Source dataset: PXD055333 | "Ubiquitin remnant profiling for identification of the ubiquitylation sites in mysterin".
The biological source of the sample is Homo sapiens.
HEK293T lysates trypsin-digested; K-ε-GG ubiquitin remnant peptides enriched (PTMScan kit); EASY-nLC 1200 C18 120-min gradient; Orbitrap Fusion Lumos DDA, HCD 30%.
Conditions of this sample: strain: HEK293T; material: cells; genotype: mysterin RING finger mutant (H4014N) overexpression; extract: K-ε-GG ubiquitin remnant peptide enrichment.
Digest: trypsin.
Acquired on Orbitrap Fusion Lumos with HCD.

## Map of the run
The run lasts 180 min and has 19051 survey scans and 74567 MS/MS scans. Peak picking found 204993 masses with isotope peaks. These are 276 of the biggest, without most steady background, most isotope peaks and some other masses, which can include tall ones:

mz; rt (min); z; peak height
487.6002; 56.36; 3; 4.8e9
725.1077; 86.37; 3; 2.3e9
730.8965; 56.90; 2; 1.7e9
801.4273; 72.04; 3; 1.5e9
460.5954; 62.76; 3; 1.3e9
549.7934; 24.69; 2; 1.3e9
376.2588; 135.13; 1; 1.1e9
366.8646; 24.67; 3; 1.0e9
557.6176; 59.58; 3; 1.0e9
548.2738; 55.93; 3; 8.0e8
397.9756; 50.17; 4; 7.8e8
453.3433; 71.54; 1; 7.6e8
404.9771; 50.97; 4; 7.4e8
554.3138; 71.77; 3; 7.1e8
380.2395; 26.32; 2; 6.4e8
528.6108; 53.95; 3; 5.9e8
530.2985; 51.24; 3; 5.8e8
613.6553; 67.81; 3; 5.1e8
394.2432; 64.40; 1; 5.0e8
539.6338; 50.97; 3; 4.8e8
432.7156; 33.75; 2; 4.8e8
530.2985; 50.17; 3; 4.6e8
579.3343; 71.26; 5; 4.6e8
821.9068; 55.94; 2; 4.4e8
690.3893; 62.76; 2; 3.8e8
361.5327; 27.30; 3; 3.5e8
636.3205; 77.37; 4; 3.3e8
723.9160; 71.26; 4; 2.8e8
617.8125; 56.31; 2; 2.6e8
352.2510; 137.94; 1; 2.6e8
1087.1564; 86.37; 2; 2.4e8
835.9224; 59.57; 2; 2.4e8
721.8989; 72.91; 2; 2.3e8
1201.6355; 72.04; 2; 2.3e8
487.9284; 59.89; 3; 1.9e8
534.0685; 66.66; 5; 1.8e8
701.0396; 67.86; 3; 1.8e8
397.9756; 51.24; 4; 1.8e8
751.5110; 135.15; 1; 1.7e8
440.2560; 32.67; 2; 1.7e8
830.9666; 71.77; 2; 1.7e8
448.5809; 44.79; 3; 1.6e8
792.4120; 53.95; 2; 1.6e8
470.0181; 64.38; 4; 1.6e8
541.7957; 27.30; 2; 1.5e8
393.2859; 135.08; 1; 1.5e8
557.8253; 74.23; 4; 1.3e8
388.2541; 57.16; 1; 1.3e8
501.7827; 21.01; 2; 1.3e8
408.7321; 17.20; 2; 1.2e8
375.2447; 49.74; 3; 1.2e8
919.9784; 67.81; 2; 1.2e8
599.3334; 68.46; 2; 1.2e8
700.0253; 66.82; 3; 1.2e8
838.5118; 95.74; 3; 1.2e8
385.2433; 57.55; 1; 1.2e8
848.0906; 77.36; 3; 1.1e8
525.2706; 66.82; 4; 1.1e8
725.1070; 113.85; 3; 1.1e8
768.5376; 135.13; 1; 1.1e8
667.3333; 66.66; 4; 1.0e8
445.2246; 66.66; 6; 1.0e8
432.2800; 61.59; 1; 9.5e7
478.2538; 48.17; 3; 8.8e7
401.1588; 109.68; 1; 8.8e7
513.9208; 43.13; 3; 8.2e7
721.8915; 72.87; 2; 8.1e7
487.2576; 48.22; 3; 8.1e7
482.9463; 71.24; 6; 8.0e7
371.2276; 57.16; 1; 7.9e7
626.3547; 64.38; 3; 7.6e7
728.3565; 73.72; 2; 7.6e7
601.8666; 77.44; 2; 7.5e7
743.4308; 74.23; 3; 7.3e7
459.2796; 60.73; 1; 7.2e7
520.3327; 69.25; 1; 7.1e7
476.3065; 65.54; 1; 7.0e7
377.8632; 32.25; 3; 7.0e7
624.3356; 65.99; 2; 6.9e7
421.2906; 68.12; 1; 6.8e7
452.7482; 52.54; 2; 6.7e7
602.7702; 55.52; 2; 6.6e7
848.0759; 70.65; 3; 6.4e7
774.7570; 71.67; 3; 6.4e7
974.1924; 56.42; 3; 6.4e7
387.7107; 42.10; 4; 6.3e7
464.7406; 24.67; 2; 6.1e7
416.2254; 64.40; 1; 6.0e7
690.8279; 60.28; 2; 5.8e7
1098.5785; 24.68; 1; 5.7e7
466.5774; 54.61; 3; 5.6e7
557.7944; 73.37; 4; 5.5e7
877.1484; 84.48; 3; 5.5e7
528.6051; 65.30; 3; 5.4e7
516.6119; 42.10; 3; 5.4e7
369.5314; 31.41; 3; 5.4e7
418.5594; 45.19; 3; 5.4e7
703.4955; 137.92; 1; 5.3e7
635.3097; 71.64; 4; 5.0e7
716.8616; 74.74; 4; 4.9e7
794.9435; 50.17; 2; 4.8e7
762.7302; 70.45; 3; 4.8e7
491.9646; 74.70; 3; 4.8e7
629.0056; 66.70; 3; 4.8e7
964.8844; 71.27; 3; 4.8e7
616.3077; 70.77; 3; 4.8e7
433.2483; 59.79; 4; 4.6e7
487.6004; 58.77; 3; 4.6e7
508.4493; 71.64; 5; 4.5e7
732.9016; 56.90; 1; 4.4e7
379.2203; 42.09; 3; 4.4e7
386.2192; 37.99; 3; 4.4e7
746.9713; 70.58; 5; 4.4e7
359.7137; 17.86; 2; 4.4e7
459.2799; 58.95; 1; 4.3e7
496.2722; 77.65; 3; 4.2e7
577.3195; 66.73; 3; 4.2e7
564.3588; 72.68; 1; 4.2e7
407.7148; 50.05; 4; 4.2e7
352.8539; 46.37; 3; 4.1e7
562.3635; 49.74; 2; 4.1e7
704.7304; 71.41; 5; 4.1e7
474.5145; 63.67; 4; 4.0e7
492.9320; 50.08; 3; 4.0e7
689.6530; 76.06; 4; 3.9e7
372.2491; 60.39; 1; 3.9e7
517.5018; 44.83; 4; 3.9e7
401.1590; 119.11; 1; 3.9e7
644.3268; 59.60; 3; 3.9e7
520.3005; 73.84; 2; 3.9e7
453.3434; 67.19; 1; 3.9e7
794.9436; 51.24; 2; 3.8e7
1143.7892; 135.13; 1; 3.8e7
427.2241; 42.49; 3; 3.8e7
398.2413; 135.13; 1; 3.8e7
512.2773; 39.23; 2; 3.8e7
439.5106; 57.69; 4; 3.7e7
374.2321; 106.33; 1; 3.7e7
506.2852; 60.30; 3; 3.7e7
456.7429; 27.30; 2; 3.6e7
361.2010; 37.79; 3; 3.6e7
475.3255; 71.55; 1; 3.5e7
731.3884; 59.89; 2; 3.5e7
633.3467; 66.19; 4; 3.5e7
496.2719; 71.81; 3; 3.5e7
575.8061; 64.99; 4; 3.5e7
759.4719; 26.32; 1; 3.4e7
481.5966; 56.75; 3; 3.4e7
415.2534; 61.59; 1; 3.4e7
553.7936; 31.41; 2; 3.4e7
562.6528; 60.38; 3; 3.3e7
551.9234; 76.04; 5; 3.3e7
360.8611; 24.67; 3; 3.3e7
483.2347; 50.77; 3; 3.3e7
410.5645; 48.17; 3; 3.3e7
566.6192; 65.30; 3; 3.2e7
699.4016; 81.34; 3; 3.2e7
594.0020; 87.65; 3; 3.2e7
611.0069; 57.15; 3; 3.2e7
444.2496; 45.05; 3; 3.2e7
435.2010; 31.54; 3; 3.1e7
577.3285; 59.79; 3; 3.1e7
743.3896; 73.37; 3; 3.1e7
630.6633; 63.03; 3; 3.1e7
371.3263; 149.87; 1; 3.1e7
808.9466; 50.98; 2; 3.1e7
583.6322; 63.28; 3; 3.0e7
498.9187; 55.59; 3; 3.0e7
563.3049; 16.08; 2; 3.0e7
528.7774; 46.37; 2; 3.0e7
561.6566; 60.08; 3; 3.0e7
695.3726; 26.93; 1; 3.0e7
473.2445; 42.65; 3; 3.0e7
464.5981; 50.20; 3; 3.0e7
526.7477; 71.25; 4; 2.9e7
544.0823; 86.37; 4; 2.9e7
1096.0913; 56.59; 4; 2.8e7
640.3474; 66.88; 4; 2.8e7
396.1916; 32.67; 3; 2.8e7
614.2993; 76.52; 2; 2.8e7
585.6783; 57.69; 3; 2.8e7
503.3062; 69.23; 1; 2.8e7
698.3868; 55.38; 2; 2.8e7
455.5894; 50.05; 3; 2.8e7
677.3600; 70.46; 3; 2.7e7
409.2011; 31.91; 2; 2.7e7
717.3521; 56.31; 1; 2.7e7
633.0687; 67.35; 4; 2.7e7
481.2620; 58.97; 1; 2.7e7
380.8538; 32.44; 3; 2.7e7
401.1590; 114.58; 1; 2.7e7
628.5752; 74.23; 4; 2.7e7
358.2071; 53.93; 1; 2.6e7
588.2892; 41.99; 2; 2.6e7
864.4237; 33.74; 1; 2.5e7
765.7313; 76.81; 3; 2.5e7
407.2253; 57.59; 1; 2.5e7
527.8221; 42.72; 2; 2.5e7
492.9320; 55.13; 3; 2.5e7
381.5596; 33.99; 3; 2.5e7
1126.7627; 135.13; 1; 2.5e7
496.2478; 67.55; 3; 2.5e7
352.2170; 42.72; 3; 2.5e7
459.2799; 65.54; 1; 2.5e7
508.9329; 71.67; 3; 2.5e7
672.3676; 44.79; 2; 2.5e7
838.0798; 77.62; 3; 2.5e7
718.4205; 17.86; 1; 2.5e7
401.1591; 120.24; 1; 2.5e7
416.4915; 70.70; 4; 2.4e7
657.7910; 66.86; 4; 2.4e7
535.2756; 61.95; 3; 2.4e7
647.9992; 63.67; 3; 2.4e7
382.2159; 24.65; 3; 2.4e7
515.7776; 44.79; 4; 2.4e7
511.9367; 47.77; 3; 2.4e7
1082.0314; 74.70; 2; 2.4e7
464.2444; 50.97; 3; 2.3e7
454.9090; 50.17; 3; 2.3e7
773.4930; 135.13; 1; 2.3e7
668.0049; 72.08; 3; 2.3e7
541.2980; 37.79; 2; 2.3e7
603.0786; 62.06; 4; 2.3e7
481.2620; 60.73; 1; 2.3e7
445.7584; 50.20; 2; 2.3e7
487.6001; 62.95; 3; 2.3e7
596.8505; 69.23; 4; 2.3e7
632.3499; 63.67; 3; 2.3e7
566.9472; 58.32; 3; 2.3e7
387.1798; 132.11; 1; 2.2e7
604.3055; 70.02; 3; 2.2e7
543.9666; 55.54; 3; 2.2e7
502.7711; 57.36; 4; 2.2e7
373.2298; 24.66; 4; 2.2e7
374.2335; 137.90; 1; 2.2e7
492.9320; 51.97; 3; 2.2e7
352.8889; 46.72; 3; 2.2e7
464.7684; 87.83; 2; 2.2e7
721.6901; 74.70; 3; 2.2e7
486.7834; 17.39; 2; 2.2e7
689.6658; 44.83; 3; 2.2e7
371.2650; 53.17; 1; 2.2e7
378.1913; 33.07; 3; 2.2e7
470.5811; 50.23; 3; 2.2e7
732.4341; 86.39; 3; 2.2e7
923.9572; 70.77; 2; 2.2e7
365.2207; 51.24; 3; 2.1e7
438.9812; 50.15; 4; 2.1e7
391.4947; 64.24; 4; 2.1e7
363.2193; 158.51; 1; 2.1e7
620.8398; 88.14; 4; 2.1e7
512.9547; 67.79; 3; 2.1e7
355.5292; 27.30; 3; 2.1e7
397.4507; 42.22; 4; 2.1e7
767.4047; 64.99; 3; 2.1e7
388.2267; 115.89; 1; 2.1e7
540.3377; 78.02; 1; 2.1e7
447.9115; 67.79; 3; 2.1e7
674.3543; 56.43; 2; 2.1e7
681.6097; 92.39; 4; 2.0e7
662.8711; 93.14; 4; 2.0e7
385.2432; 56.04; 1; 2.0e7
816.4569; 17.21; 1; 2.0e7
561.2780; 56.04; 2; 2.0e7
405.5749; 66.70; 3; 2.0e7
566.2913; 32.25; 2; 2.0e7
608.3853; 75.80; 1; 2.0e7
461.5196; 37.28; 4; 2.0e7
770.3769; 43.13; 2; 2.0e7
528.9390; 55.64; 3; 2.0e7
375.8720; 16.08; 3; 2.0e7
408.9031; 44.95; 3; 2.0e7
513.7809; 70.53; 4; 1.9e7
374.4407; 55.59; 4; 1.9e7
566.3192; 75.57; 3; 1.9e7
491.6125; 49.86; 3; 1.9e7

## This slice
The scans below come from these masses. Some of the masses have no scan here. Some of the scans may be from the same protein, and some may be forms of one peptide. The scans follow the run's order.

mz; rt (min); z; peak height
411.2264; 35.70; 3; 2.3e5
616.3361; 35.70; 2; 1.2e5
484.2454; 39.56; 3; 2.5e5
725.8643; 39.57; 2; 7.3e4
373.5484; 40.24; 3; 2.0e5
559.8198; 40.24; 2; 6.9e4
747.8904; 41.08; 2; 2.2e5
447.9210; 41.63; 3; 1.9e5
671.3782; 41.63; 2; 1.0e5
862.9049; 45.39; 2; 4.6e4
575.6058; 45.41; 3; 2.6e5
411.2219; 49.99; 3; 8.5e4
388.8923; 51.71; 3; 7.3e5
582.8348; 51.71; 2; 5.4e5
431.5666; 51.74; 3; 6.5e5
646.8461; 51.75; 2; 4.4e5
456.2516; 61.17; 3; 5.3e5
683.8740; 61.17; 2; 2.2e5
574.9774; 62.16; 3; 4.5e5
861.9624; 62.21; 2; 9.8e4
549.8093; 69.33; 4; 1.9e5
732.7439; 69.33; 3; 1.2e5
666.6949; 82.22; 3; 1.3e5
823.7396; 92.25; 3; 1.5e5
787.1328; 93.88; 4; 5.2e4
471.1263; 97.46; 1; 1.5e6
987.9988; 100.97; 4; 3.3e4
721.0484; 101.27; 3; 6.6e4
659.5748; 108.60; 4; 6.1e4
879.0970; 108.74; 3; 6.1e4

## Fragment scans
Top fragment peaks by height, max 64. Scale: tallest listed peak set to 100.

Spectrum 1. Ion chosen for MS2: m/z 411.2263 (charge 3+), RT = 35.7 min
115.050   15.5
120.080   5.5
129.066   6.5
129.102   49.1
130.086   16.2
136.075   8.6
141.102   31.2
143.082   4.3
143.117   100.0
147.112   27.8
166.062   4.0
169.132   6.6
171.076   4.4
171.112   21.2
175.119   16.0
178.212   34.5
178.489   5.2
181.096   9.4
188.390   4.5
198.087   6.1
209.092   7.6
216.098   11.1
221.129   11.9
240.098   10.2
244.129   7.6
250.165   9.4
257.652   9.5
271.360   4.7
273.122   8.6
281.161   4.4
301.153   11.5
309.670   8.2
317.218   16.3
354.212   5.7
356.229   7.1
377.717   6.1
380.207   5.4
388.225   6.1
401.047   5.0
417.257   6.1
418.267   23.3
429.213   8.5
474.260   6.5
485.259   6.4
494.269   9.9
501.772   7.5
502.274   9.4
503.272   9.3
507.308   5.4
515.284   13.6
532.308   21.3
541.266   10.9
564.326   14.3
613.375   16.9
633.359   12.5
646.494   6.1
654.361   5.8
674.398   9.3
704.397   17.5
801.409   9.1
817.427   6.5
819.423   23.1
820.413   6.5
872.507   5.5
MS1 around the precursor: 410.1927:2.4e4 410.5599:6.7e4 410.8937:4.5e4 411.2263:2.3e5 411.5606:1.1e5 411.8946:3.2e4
Peak assignments: 147.11 y1 +K, 317.22 y3 +GI, 418.27 y4 +T, 532.31 y5 +N, 633.36 y6 +T, 704.40 y7 +A, 819.42 y8 +D, 171.11 b2 +AV, 129.10 y1-H2O, 130.09 y1-NH3, 515.28 y5-NH3, 257.65 y5-H2O²⁺, 801.41 y8-H2O, 143.12 a2, 273.12 internal-NTG
Putative IDs:
  AVK[+114.0429]DATNTGIK, 99%
From: Methionine aminopeptidase 2 (METAP2, P50579)

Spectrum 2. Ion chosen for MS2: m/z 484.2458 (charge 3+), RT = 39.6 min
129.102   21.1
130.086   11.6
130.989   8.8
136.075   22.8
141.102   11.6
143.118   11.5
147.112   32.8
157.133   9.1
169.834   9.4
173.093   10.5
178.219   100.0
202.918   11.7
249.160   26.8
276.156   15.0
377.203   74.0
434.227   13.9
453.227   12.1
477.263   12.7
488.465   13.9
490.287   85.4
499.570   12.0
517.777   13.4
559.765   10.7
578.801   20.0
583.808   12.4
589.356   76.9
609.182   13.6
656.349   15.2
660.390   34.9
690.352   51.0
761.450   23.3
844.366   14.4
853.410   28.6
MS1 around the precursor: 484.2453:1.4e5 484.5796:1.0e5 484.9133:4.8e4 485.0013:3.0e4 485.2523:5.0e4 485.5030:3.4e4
Peak assignments: 147.11 y1 +K, 276.16 y2 +E, 377.20 y3 +T, 490.29 y4 +L, 589.36 y5 +V, 660.39 y6 +A, 761.45 y7 +T, 129.10 y1-H2O, 130.09 y1-NH3, 844.37 b7-H2O, 173.09 internal-TA
Putative IDs:
  C[+57.0215]EK[+114.0429]GTTAVLTEK, 99%
From: Proteasome subunit beta type-7 (PSMB7, Q99436)

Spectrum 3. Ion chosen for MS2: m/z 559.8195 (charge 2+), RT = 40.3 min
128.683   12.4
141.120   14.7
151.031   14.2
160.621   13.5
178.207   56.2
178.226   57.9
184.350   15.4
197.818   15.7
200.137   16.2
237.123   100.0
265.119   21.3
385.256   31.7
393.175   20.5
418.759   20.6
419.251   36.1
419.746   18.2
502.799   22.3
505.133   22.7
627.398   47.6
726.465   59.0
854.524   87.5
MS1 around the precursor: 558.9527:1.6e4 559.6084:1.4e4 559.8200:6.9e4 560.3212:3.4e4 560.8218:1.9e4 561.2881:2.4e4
Peak assignments: 385.26 y3 +PIR, 627.40 y4 +K[+114.0429], 726.47 y5 +V, 854.52 y6 +Q, 265.12 b2 +TY, 393.18 b3 +Q, 419.25 y6-NH3²⁺, 237.12 a2
Putative IDs:
  TYQVK[+114.0429]PIR, 99%
From: Methionine aminopeptidase 2 (METAP2, P50579)

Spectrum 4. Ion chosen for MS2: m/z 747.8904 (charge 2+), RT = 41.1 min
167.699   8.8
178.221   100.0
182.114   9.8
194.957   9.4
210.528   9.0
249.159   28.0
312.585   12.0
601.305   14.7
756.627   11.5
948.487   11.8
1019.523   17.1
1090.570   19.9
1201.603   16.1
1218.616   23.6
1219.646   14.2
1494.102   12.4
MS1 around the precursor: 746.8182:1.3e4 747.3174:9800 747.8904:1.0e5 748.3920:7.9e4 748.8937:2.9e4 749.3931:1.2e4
Peak assignments: 948.49 y7, 1019.52 y8 +A, 1090.57 y9 +A, 1218.62 y10 +Q, 1201.60 y10-NH3, 601.31 y10-NH3²⁺, 249.16 a2
Putative IDs:
  YIQAAC[+57.0215]K[+114.0429]TGQIK, 70%
  YIQAAC[+57.0215]KTGQIK[+114.0429], 15%
Localization is not certain.
From: Clathrin heavy chain 1 (CLTC, Q00610) (or a close relative)

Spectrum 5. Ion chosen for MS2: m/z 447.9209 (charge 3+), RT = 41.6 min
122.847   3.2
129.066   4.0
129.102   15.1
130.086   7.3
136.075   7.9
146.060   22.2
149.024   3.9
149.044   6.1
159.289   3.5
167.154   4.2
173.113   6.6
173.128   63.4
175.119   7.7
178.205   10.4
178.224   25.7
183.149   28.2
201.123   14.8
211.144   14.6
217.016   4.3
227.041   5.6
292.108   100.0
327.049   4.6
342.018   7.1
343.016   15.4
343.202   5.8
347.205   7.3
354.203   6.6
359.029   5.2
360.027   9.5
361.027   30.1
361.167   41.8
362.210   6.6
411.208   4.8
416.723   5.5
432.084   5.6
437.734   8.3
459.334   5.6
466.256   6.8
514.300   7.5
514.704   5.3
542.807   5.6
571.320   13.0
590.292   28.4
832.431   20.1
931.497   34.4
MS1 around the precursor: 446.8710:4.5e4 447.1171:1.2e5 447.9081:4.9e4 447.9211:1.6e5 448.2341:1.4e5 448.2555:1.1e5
Peak assignments: 175.12 y1 +R, 347.21 y3 +AT, 590.29 y6 +GGE, 832.43 y7 +K[+114.0429], 416.72 y7²⁺, 931.50 y8 +V, 466.26 y8²⁺, 571.32 y10²⁺ +PI, 201.12 b2 +TV, 173.13 a2
Putative IDs:
  TVPIVK[+114.0429]GGEATR, 99%
From: Methionine aminopeptidase 2 (METAP2, P50579)

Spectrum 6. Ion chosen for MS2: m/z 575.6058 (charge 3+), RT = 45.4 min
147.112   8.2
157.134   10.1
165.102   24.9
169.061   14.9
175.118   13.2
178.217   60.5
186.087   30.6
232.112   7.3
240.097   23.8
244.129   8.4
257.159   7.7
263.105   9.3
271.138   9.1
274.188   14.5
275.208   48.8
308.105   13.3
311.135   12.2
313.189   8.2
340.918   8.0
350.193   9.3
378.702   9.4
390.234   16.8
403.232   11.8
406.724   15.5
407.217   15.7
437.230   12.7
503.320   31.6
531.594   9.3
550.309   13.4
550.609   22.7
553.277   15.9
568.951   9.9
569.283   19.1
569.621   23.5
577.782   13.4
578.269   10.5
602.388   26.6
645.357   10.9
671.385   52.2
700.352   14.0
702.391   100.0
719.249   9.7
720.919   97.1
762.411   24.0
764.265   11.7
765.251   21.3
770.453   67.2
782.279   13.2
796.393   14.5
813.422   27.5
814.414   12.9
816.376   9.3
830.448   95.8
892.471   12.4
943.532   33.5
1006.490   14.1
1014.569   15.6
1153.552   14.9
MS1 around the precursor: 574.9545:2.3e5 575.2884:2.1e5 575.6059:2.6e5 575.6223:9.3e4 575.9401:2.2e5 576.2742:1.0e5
Peak assignments: 175.12 y1 +R, 274.19 y2 +V, 403.23 y3 +E, 702.39 y5 +GK[+114.0429], 830.45 y6 +Q, 943.53 y7 +I, 1014.57 y8 +A, 308.11 b2 +FC[+57.0215], 782.28 b7, 257.16 y2-NH3, 813.42 y6-NH3, 406.72 y6-H2O²⁺, 407.22 y6-NH3²⁺, 700.35 y12-H2O²⁺, 764.27 b7-H2O, 765.25 b7-NH3, 313.19 internal-AIQ
Putative IDs:
  FC[+57.0215]DNSSAIQGK[+114.0429]EVR, 99%
From: Phosphoribosylformylglycinamidine synthase (PFAS, O15067)

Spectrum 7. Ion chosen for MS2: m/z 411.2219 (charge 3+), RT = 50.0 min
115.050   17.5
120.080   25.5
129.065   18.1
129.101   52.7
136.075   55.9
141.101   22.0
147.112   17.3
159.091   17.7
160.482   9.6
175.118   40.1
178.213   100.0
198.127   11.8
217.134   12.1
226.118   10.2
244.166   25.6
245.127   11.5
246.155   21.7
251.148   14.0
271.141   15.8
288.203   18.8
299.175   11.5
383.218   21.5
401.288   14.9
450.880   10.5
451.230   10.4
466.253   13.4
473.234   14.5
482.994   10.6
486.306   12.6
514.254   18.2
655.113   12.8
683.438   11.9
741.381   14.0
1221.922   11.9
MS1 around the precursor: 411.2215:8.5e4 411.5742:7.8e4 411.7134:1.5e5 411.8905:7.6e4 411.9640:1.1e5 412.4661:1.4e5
Peak assignments: none
Putative IDs: not identified

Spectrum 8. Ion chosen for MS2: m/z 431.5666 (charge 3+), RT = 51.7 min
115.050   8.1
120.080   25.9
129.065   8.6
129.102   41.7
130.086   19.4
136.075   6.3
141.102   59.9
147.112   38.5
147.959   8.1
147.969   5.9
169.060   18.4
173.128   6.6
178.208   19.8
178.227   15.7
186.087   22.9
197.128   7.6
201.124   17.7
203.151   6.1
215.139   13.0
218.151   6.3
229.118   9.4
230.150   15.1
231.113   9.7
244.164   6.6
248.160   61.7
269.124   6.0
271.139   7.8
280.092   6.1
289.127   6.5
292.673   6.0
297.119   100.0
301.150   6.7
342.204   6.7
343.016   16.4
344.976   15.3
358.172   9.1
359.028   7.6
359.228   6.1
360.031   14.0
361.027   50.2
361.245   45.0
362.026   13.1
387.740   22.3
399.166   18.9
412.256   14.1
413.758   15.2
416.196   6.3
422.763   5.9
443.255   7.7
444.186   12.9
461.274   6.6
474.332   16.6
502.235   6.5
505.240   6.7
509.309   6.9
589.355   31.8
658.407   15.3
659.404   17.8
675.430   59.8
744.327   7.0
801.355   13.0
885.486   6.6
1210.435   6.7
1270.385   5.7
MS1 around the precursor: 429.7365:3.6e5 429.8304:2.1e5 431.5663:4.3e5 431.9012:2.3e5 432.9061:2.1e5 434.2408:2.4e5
Peak assignments: 147.11 y1 +K, 248.16 y2 +T, 361.25 y3 +I, 474.33 y4 +I, 589.36 y5 +D, 129.10 y1-H2O, 130.09 y1-NH3, 230.15 y2-H2O, 169.06 b2-H2O, 297.12 b3-H2O, 444.19 b4-H2O, 801.36 b6-H2O, 342.20 internal-DII, 505.24 internal-FK[+114.0429]D, 120.08 immonium F
Putative IDs:
  EGQFK[+114.0429]DIITK, 99%
From: Clathrin heavy chain 1 (CLTC, Q00610) (or a close relative)

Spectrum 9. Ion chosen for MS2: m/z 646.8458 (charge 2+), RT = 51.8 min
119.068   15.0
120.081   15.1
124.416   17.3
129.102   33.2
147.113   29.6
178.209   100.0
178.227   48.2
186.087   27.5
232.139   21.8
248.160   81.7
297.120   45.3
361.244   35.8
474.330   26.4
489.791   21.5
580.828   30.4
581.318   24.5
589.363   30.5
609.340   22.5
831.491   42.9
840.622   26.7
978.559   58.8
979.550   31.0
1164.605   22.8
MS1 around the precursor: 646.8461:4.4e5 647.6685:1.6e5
Same neutral mass as scan 8, in a different charge state and at about the same time. Shared peaks include scan 8's y1, y2, y3, y4 and y5.
Peak assignments: 147.11 y1 +K, 248.16 y2 +T, 361.24 y3 +I, 474.33 y4 +I, 589.36 y5 +D, 831.49 y6 +K[+114.0429], 978.56 y7 +F, 489.79 y7²⁺, 129.10 y1-H2O, 297.12 b3-H2O, 186.09 internal-GQ, 120.08 immonium F
Putative IDs:
  EGQFK[+114.0429]DIITK, 99%
From: Clathrin heavy chain 1 (CLTC, Q00610) (or a close relative)

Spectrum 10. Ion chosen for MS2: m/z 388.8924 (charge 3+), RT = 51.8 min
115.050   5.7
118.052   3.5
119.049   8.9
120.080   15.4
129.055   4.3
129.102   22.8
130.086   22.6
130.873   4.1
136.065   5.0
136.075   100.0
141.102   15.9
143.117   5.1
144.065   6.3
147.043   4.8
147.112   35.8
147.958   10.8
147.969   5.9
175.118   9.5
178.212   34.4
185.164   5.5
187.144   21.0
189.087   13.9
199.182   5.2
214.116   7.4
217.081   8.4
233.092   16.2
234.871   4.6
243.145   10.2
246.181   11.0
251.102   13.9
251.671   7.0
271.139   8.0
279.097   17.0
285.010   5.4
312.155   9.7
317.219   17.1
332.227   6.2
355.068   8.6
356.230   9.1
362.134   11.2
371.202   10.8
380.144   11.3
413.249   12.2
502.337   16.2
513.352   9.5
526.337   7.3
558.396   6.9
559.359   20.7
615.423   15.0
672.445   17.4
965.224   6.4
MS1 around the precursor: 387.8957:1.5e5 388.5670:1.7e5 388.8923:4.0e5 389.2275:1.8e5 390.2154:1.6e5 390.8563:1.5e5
Peak assignments: 147.11 y1 +K, 246.18 y2 +V, 317.22 y3 +A, 559.36 y4 +K[+114.0429], 672.45 y5 +L, 279.10 b2 +YD, 380.14 b3 +T, 129.10 y1-H2O, 130.09 y1-NH3, 362.13 b3-H2O, 251.10 a2, 189.09 internal-DT-CO, 217.08 internal-DT, 356.23 internal-LK[+114.0429], 413.25 internal-K[+114.0429]AV, 526.34 internal-LK[+114.0429]AV, 136.08 immonium Y
Putative IDs:
  YDTLLK[+114.0429]AVK, 99%
From: Methionine aminopeptidase 2 (METAP2, P50579)

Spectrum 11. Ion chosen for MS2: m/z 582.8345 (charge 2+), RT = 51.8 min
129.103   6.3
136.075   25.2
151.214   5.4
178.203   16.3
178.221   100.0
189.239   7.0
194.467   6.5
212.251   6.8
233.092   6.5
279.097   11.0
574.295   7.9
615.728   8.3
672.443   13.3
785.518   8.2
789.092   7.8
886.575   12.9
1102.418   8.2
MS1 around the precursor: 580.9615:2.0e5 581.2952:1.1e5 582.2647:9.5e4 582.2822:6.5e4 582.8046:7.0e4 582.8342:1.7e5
Peak assignments: 672.44 y5, 785.52 y6 +L, 886.58 y7 +T, 279.10 b2 +YD, 129.10 y1-H2O, 136.08 immonium Y
Putative IDs:
  YDTLLK[+114.0429]AVK, 85%
  another sequence or form, 15%
From: Methionine aminopeptidase 2 (METAP2, P50579)

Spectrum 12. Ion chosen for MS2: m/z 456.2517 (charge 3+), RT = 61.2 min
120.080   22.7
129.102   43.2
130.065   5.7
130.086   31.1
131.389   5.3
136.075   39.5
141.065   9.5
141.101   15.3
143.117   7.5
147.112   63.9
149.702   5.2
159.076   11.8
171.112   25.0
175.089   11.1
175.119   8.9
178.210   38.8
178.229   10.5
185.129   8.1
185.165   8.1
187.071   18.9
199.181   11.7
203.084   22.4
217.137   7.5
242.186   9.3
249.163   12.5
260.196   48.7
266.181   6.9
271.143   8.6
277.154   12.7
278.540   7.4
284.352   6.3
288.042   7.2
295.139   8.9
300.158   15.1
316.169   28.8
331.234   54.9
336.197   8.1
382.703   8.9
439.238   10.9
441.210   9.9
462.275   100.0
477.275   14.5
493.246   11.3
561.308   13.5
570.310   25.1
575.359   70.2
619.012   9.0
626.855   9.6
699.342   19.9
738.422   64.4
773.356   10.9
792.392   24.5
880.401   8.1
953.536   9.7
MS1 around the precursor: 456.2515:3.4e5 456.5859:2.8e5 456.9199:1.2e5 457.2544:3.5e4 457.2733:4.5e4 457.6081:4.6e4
Peak assignments: 147.11 y1 +K, 260.20 y2 +L, 331.23 y3 +A, 462.28 y4 +M, 575.36 y5 +L, 738.42 y6 +Y, 171.11 b2 +LG, 300.16 b3 +E, 792.39 b6 +SK[+114.0429]Y, 129.10 y1-H2O, 130.09 y1-NH3, 242.19 y2-H2O, 143.12 a2, 159.08 internal-GE-CO, 175.09 internal-MA-CO, 185.13 internal-AL, 187.07 internal-GE, 203.08 internal-MA, 277.15 internal-YL, 316.17 internal-LMA, 136.08 immonium Y
Putative IDs:
  LGESK[+114.0429]YLMALK, 99%
From: Methionine aminopeptidase 2 (METAP2, P50579)

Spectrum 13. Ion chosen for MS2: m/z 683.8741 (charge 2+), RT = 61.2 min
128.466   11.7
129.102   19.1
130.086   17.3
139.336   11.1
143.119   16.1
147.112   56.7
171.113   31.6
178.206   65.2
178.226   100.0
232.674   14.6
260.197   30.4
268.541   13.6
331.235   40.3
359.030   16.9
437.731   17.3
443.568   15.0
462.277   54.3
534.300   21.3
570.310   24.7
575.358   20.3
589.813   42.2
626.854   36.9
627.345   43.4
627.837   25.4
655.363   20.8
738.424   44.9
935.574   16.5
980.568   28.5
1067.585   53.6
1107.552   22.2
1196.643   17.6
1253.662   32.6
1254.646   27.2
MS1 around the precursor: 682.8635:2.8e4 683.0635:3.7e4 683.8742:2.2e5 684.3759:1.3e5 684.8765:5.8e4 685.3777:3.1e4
Same neutral mass as scan 12, at another charge and at about the same time. Shared peaks include that scan's b2, y1, y2, y3, y4, y5 and y6.
Peak assignments: 147.11 y1 +K, 260.20 y2 +L, 331.24 y3 +A, 462.28 y4 +M, 575.36 y5 +L, 738.42 y6 +Y, 980.57 y7 +K[+114.0429], 1067.59 y8 +S, 534.30 y8²⁺, 1196.64 y9 +E, 1253.66 y10 +G, 171.11 b2 +LG, 1107.55 b9, 129.10 y1-H2O, 130.09 y1-NH3, 589.81 y9-H2O²⁺, 143.12 a2
Putative IDs:
  LGESK[+114.0429]YLMALK, 99%
From: Methionine aminopeptidase 2 (METAP2, P50579)

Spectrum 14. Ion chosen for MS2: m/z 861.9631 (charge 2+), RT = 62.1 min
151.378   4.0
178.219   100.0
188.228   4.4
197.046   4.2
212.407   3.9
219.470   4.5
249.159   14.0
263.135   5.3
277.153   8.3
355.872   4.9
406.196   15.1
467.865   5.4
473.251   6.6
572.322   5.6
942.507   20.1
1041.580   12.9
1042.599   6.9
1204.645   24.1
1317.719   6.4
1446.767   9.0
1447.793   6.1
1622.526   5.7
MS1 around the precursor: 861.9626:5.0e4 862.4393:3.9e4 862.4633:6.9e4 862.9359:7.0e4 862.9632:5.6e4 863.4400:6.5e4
Peak assignments: 473.25 y4, 572.32 y5 +V, 942.51 y7 +QK[+114.0429], 1041.58 y8 +V, 1204.65 y9 +Y, 1317.72 y10 +I, 1446.77 y11 +E, 277.15 b2 +YI, 406.20 b3 +E, 249.16 a2
Putative IDs:
  YIEIYVQK[+114.0429]VNPSR, 99%
From: Clathrin heavy chain 1 (CLTC, Q00610) (or a close relative)

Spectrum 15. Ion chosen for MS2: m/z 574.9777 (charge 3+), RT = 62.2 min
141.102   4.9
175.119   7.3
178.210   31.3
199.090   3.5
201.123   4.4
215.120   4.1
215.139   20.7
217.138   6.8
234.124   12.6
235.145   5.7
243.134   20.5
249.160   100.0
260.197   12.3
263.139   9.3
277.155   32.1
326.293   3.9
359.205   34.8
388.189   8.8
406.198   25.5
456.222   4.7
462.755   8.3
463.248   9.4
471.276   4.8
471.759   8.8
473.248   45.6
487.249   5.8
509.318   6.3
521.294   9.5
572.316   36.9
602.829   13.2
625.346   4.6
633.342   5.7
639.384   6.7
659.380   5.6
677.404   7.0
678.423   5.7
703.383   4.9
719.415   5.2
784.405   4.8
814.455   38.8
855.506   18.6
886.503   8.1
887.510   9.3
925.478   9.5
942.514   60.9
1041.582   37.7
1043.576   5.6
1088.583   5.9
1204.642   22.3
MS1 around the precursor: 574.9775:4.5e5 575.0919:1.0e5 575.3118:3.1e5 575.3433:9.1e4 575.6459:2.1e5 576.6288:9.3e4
The same neutral mass as scan 14, in a different charge state and at about the same time. Shared peaks include that scan's b2, b3, y4, y5, y7, y8 and y9.
Peak assignments: 175.12 y1 +R, 359.21 y3 +PS, 473.25 y4 +N, 572.32 y5 +V, 814.46 y6 +K[+114.0429], 942.51 y7 +Q, 471.76 y7²⁺, 1041.58 y8 +V, 521.29 y8²⁺, 1204.64 y9 +Y, 602.83 y9²⁺, 277.16 b2 +YI, 406.20 b3 +E, 456.22 y4-NH3, 462.76 y7-H2O²⁺, 463.25 y7-NH3²⁺, 388.19 b3-H2O, 249.16 a2, 215.14 internal-IE-CO, 235.15 internal-YV-CO, 243.13 internal-IE, 263.14 internal-YV
Putative IDs:
  YIEIYVQK[+114.0429]VNPSR, 99%
From: Clathrin heavy chain 1 (CLTC, Q00610) (or a close relative)

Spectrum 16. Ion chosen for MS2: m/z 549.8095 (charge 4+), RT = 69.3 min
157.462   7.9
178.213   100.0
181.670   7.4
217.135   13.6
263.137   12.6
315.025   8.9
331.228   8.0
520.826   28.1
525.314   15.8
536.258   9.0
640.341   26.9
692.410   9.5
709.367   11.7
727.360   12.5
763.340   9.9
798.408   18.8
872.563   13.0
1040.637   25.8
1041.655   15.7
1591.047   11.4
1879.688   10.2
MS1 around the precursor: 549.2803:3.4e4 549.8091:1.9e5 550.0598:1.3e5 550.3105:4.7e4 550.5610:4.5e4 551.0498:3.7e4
Peak assignments: 331.23 y3 +ALK, 872.56 y7, 1040.64 y9 +PA, 520.83 y9²⁺, 525.31 b5, 640.34 b6 +D, 727.36 b7 +S, 798.41 b8 +A, 709.37 b7-H2O
Putative IDs:
  RPISADSAIMNPASK[+114.0429]VIALK, 90%
From: Clathrin heavy chain 1 (CLTC, Q00610)

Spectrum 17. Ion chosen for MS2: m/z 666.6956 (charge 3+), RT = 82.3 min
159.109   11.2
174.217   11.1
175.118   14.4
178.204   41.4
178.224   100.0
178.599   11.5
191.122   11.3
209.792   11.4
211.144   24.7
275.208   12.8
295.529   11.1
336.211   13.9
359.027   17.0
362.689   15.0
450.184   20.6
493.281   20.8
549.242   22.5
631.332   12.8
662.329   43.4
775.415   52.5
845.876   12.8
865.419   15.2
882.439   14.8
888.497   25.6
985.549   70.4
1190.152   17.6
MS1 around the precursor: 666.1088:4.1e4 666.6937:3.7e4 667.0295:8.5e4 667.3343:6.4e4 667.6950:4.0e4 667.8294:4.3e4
Peak assignments: 175.12 y1 +R, 450.18 y3 +C[+57.0215]D, 549.24 y4 +V, 662.33 y5 +I, 775.42 y6 +I, 888.50 y7 +L, 985.55 y8 +P, 493.28 y8²⁺, 882.44 b7-H2O, 211.14 internal-LP
Putative IDs:
  EAK[+114.0429]LTDQLPLIIVC[+57.0215]DR, 90%
From: Clathrin heavy chain 1 (CLTC, Q00610) (or a close relative)

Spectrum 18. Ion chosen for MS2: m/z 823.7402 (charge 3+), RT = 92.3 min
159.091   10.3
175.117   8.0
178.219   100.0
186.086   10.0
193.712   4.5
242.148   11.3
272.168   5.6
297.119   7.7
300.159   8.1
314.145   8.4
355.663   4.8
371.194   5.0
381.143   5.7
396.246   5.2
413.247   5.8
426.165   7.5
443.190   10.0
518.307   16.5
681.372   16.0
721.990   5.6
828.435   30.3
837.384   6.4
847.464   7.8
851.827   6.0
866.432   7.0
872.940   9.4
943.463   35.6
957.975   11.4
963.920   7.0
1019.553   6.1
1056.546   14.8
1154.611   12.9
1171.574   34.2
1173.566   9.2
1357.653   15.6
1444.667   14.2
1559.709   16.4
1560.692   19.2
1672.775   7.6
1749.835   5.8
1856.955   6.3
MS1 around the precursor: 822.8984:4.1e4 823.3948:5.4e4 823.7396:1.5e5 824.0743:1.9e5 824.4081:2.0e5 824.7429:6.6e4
Peak assignments: 175.12 y1 +R, 518.31 y3 +TK[+114.0429], 681.37 y4 +Y, 828.44 y5 +F, 943.46 y6 +D, 1056.55 y7 +L, 1171.57 y8 +D, 1357.65 y9 +W, 1444.67 y10 +S, 1559.71 y11 +D, 1672.78 y12 +L, 1856.96 y14 +LA, 186.09 b2 +AN, 314.15 b3 +Q, 443.19 b4 +E, 297.12 b3-NH3, 426.17 b4-NH3, 242.15 internal-GLA, 371.19 internal-QEL, 159.09 immonium W
Putative IDs:
  ANQELGLALDSWDLDFYTK[+114.0429]R, 99%
From: Phosphoribosylformylglycinamidine synthase (PFAS, O15067)

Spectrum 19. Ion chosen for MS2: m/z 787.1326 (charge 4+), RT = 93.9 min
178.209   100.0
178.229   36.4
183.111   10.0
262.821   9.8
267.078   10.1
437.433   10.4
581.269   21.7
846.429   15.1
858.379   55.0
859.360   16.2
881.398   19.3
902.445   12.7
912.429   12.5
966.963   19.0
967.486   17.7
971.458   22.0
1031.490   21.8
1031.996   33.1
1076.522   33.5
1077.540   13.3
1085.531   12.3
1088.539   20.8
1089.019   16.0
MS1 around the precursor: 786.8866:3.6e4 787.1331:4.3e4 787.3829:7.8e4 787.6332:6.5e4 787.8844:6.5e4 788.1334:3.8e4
Peak assignments: 581.27 y4, 858.38 y6 +NY, 971.46 y7 +I, 902.45 b16²⁺, 966.96 b17²⁺ +E, 1031.49 b18²⁺ +E, 1032.00 b18²⁺ iso1
Putative IDs:
  LAQM[+15.9949]C[+57.0215]GLHIVVHADELEELINYYQDR, 60%
  another sequence or form, 40%
From: Clathrin heavy chain 1 (CLTC, Q00610), if the peptide is right

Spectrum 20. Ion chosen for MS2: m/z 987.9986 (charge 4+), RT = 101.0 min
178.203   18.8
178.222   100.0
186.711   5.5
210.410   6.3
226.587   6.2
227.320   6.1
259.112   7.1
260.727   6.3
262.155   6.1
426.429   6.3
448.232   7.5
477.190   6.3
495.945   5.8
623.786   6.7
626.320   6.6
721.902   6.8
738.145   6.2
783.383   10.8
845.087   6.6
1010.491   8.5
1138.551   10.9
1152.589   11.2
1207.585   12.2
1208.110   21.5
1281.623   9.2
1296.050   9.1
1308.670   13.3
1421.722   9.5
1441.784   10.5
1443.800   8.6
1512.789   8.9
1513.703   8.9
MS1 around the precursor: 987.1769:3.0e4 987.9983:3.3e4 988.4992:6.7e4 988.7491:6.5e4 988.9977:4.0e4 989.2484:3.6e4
Peak assignments: 448.23 y3 +C[+57.0215]IR, 1152.59 y8, 1281.62 y9 +E, 1513.70 y11 +TM, 1207.59 y20²⁺, 783.38 b6, 1138.55 b9 +LQN, 626.32 b10²⁺ +L, 1308.67 b11 +G, 259.11 b2-NH3
Putative IDs:
  FQEHLQLQNLGINPANIGFSTLTMESDK[+114.0429]FIC[+57.0215]IR, 90%
From: Clathrin heavy chain 1 (CLTC, Q00610)

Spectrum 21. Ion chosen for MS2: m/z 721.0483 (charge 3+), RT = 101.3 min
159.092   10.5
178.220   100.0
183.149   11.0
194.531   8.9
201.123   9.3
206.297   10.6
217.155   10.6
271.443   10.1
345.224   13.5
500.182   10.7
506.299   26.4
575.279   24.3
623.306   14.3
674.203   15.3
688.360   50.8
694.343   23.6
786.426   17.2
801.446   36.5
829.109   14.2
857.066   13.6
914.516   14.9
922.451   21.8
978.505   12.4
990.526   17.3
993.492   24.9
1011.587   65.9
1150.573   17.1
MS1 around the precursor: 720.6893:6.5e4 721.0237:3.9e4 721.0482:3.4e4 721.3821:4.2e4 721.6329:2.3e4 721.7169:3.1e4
Peak assignments: 345.22 y3 +VAR, 575.28 y5 +DD, 688.36 y6 +L, 801.45 y7 +L, 914.52 y8 +L, 1011.59 y9 +P, 506.30 y9²⁺, 786.43 b5, 990.53 b7 +FG, 1150.57 b8 +C[+57.0215], 159.09 immonium W
Putative IDs:
  K[+114.0429]LMWLFGC[+57.0215]PLLLDDVAR, 99%
From: Phosphoribosylformylglycinamidine synthase (PFAS, O15067)

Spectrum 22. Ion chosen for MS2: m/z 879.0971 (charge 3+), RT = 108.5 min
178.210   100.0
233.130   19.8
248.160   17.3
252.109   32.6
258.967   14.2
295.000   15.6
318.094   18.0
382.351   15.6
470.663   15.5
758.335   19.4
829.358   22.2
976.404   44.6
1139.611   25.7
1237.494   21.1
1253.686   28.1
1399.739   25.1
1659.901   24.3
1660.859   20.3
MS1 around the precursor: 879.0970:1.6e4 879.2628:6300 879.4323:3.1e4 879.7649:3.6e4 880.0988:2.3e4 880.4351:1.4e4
Peak assignments: 248.16 y2 +TK, 1139.61 y9, 1399.74 y11 +FI, 1659.90 y13 +PY, 252.11 b2 +HN, 758.34 b6, 829.36 b7 +A, 976.40 b8 +M[+15.9949]
Putative IDs:
  HNIMDFAM[+15.9949]PYFIQVMKEYLTK, 85%
  another sequence or form, 15%
From: Clathrin heavy chain 1 (CLTC, Q00610)

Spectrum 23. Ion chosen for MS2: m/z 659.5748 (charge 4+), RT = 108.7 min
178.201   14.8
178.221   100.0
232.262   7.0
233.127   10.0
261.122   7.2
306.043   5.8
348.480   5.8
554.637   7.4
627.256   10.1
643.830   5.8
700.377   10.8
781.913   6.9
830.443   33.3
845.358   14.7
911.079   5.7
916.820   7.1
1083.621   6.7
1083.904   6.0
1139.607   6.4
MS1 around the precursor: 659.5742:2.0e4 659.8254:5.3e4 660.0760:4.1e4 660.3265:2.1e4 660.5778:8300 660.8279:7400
Peak assignments: 1139.61 y9, 700.38 y11²⁺ +FI, 781.91 y12²⁺ +Y, 830.44 y13²⁺ +P, 627.26 b5, 845.36 b7 +FA
Putative IDs:
  HNIM[+15.9949]DFAMPYFIQVMKEYLTK, 90%
From: Clathrin heavy chain 1 (CLTC, Q00610)

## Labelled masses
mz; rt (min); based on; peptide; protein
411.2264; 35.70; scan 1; AVK[+114.0429]DATNTGIK; METAP2
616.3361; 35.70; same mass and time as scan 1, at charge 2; AVK[+114.0429]DATNTGIK; METAP2
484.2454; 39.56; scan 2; C[+57.0215]EK[+114.0429]GTTAVLTEK; PSMB7
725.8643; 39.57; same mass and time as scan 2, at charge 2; C[+57.0215]EK[+114.0429]GTTAVLTEK; PSMB7
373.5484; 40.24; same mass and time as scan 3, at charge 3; TYQVK[+114.0429]PIR; METAP2
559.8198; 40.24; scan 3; TYQVK[+114.0429]PIR; METAP2
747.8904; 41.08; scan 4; YIQAAC[+57.0215]K[+114.0429]TGQIK (site uncertain); CLTC (or a close relative)
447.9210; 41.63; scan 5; TVPIVK[+114.0429]GGEATR; METAP2
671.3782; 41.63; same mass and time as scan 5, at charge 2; TVPIVK[+114.0429]GGEATR; METAP2
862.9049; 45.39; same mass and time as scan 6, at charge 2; FC[+57.0215]DNSSAIQGK[+114.0429]EVR; PFAS
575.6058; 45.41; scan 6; FC[+57.0215]DNSSAIQGK[+114.0429]EVR; PFAS
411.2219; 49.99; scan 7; unlabelled; -
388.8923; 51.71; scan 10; YDTLLK[+114.0429]AVK; METAP2
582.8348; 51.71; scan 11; YDTLLK[+114.0429]AVK; METAP2
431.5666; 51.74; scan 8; EGQFK[+114.0429]DIITK; CLTC (or a close relative)
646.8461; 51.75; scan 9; EGQFK[+114.0429]DIITK; CLTC (or a close relative)
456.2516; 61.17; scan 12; LGESK[+114.0429]YLMALK; METAP2
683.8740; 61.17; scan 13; LGESK[+114.0429]YLMALK; METAP2
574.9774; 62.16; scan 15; YIEIYVQK[+114.0429]VNPSR; CLTC (or a close relative)
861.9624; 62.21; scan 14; YIEIYVQK[+114.0429]VNPSR; CLTC (or a close relative)
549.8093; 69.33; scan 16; RPISADSAIMNPASK[+114.0429]VIALK; CLTC
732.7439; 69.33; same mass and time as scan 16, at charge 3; RPISADSAIMNPASK[+114.0429]VIALK; CLTC
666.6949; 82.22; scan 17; EAK[+114.0429]LTDQLPLIIVC[+57.0215]DR; CLTC (or a close relative)
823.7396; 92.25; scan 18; ANQELGLALDSWDLDFYTK[+114.0429]R; PFAS
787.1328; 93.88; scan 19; LAQM[+15.9949]C[+57.0215]GLHIVVHADELEELINYYQDR (uncertain); CLTC, if the peptide is right
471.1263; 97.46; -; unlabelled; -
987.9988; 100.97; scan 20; FQEHLQLQNLGINPANIGFSTLTMESDK[+114.0429]FIC[+57.0215]IR; CLTC
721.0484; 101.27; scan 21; K[+114.0429]LMWLFGC[+57.0215]PLLLDDVAR; PFAS
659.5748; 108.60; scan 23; HNIM[+15.9949]DFAMPYFIQVMKEYLTK; CLTC
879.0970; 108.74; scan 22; HNIMDFAM[+15.9949]PYFIQVMKEYLTK; CLTC

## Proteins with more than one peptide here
- Scans 1, 3, 5, 10, 11, 12 and 13: 5 peptides of Methionine aminopeptidase 2 (METAP2, P50579). These scans cover residues 273-289, 319-326, 343-354 and 423-433 of its 478 residues.
- Scans 4, 8, 9, 14, 15, 16, 17, 20, 22 and 23: 7 peptides of Clathrin heavy chain 1 (CLTC, Q00610). These scans cover residues 9-41, 64-83, 731-742, 765-780, 799-811, 1388-1397 and 1589-1609 of its 1675 residues. 4 of the peptides could also come from a close relative. Scan 19 may belong here too.
- Scans 6, 18 and 21: 3 peptides of Phosphoribosylformylglycinamidine synthase (PFAS, O15067). These scans cover residues 59-75, 187-206 and 269-282 of its 1338 residues.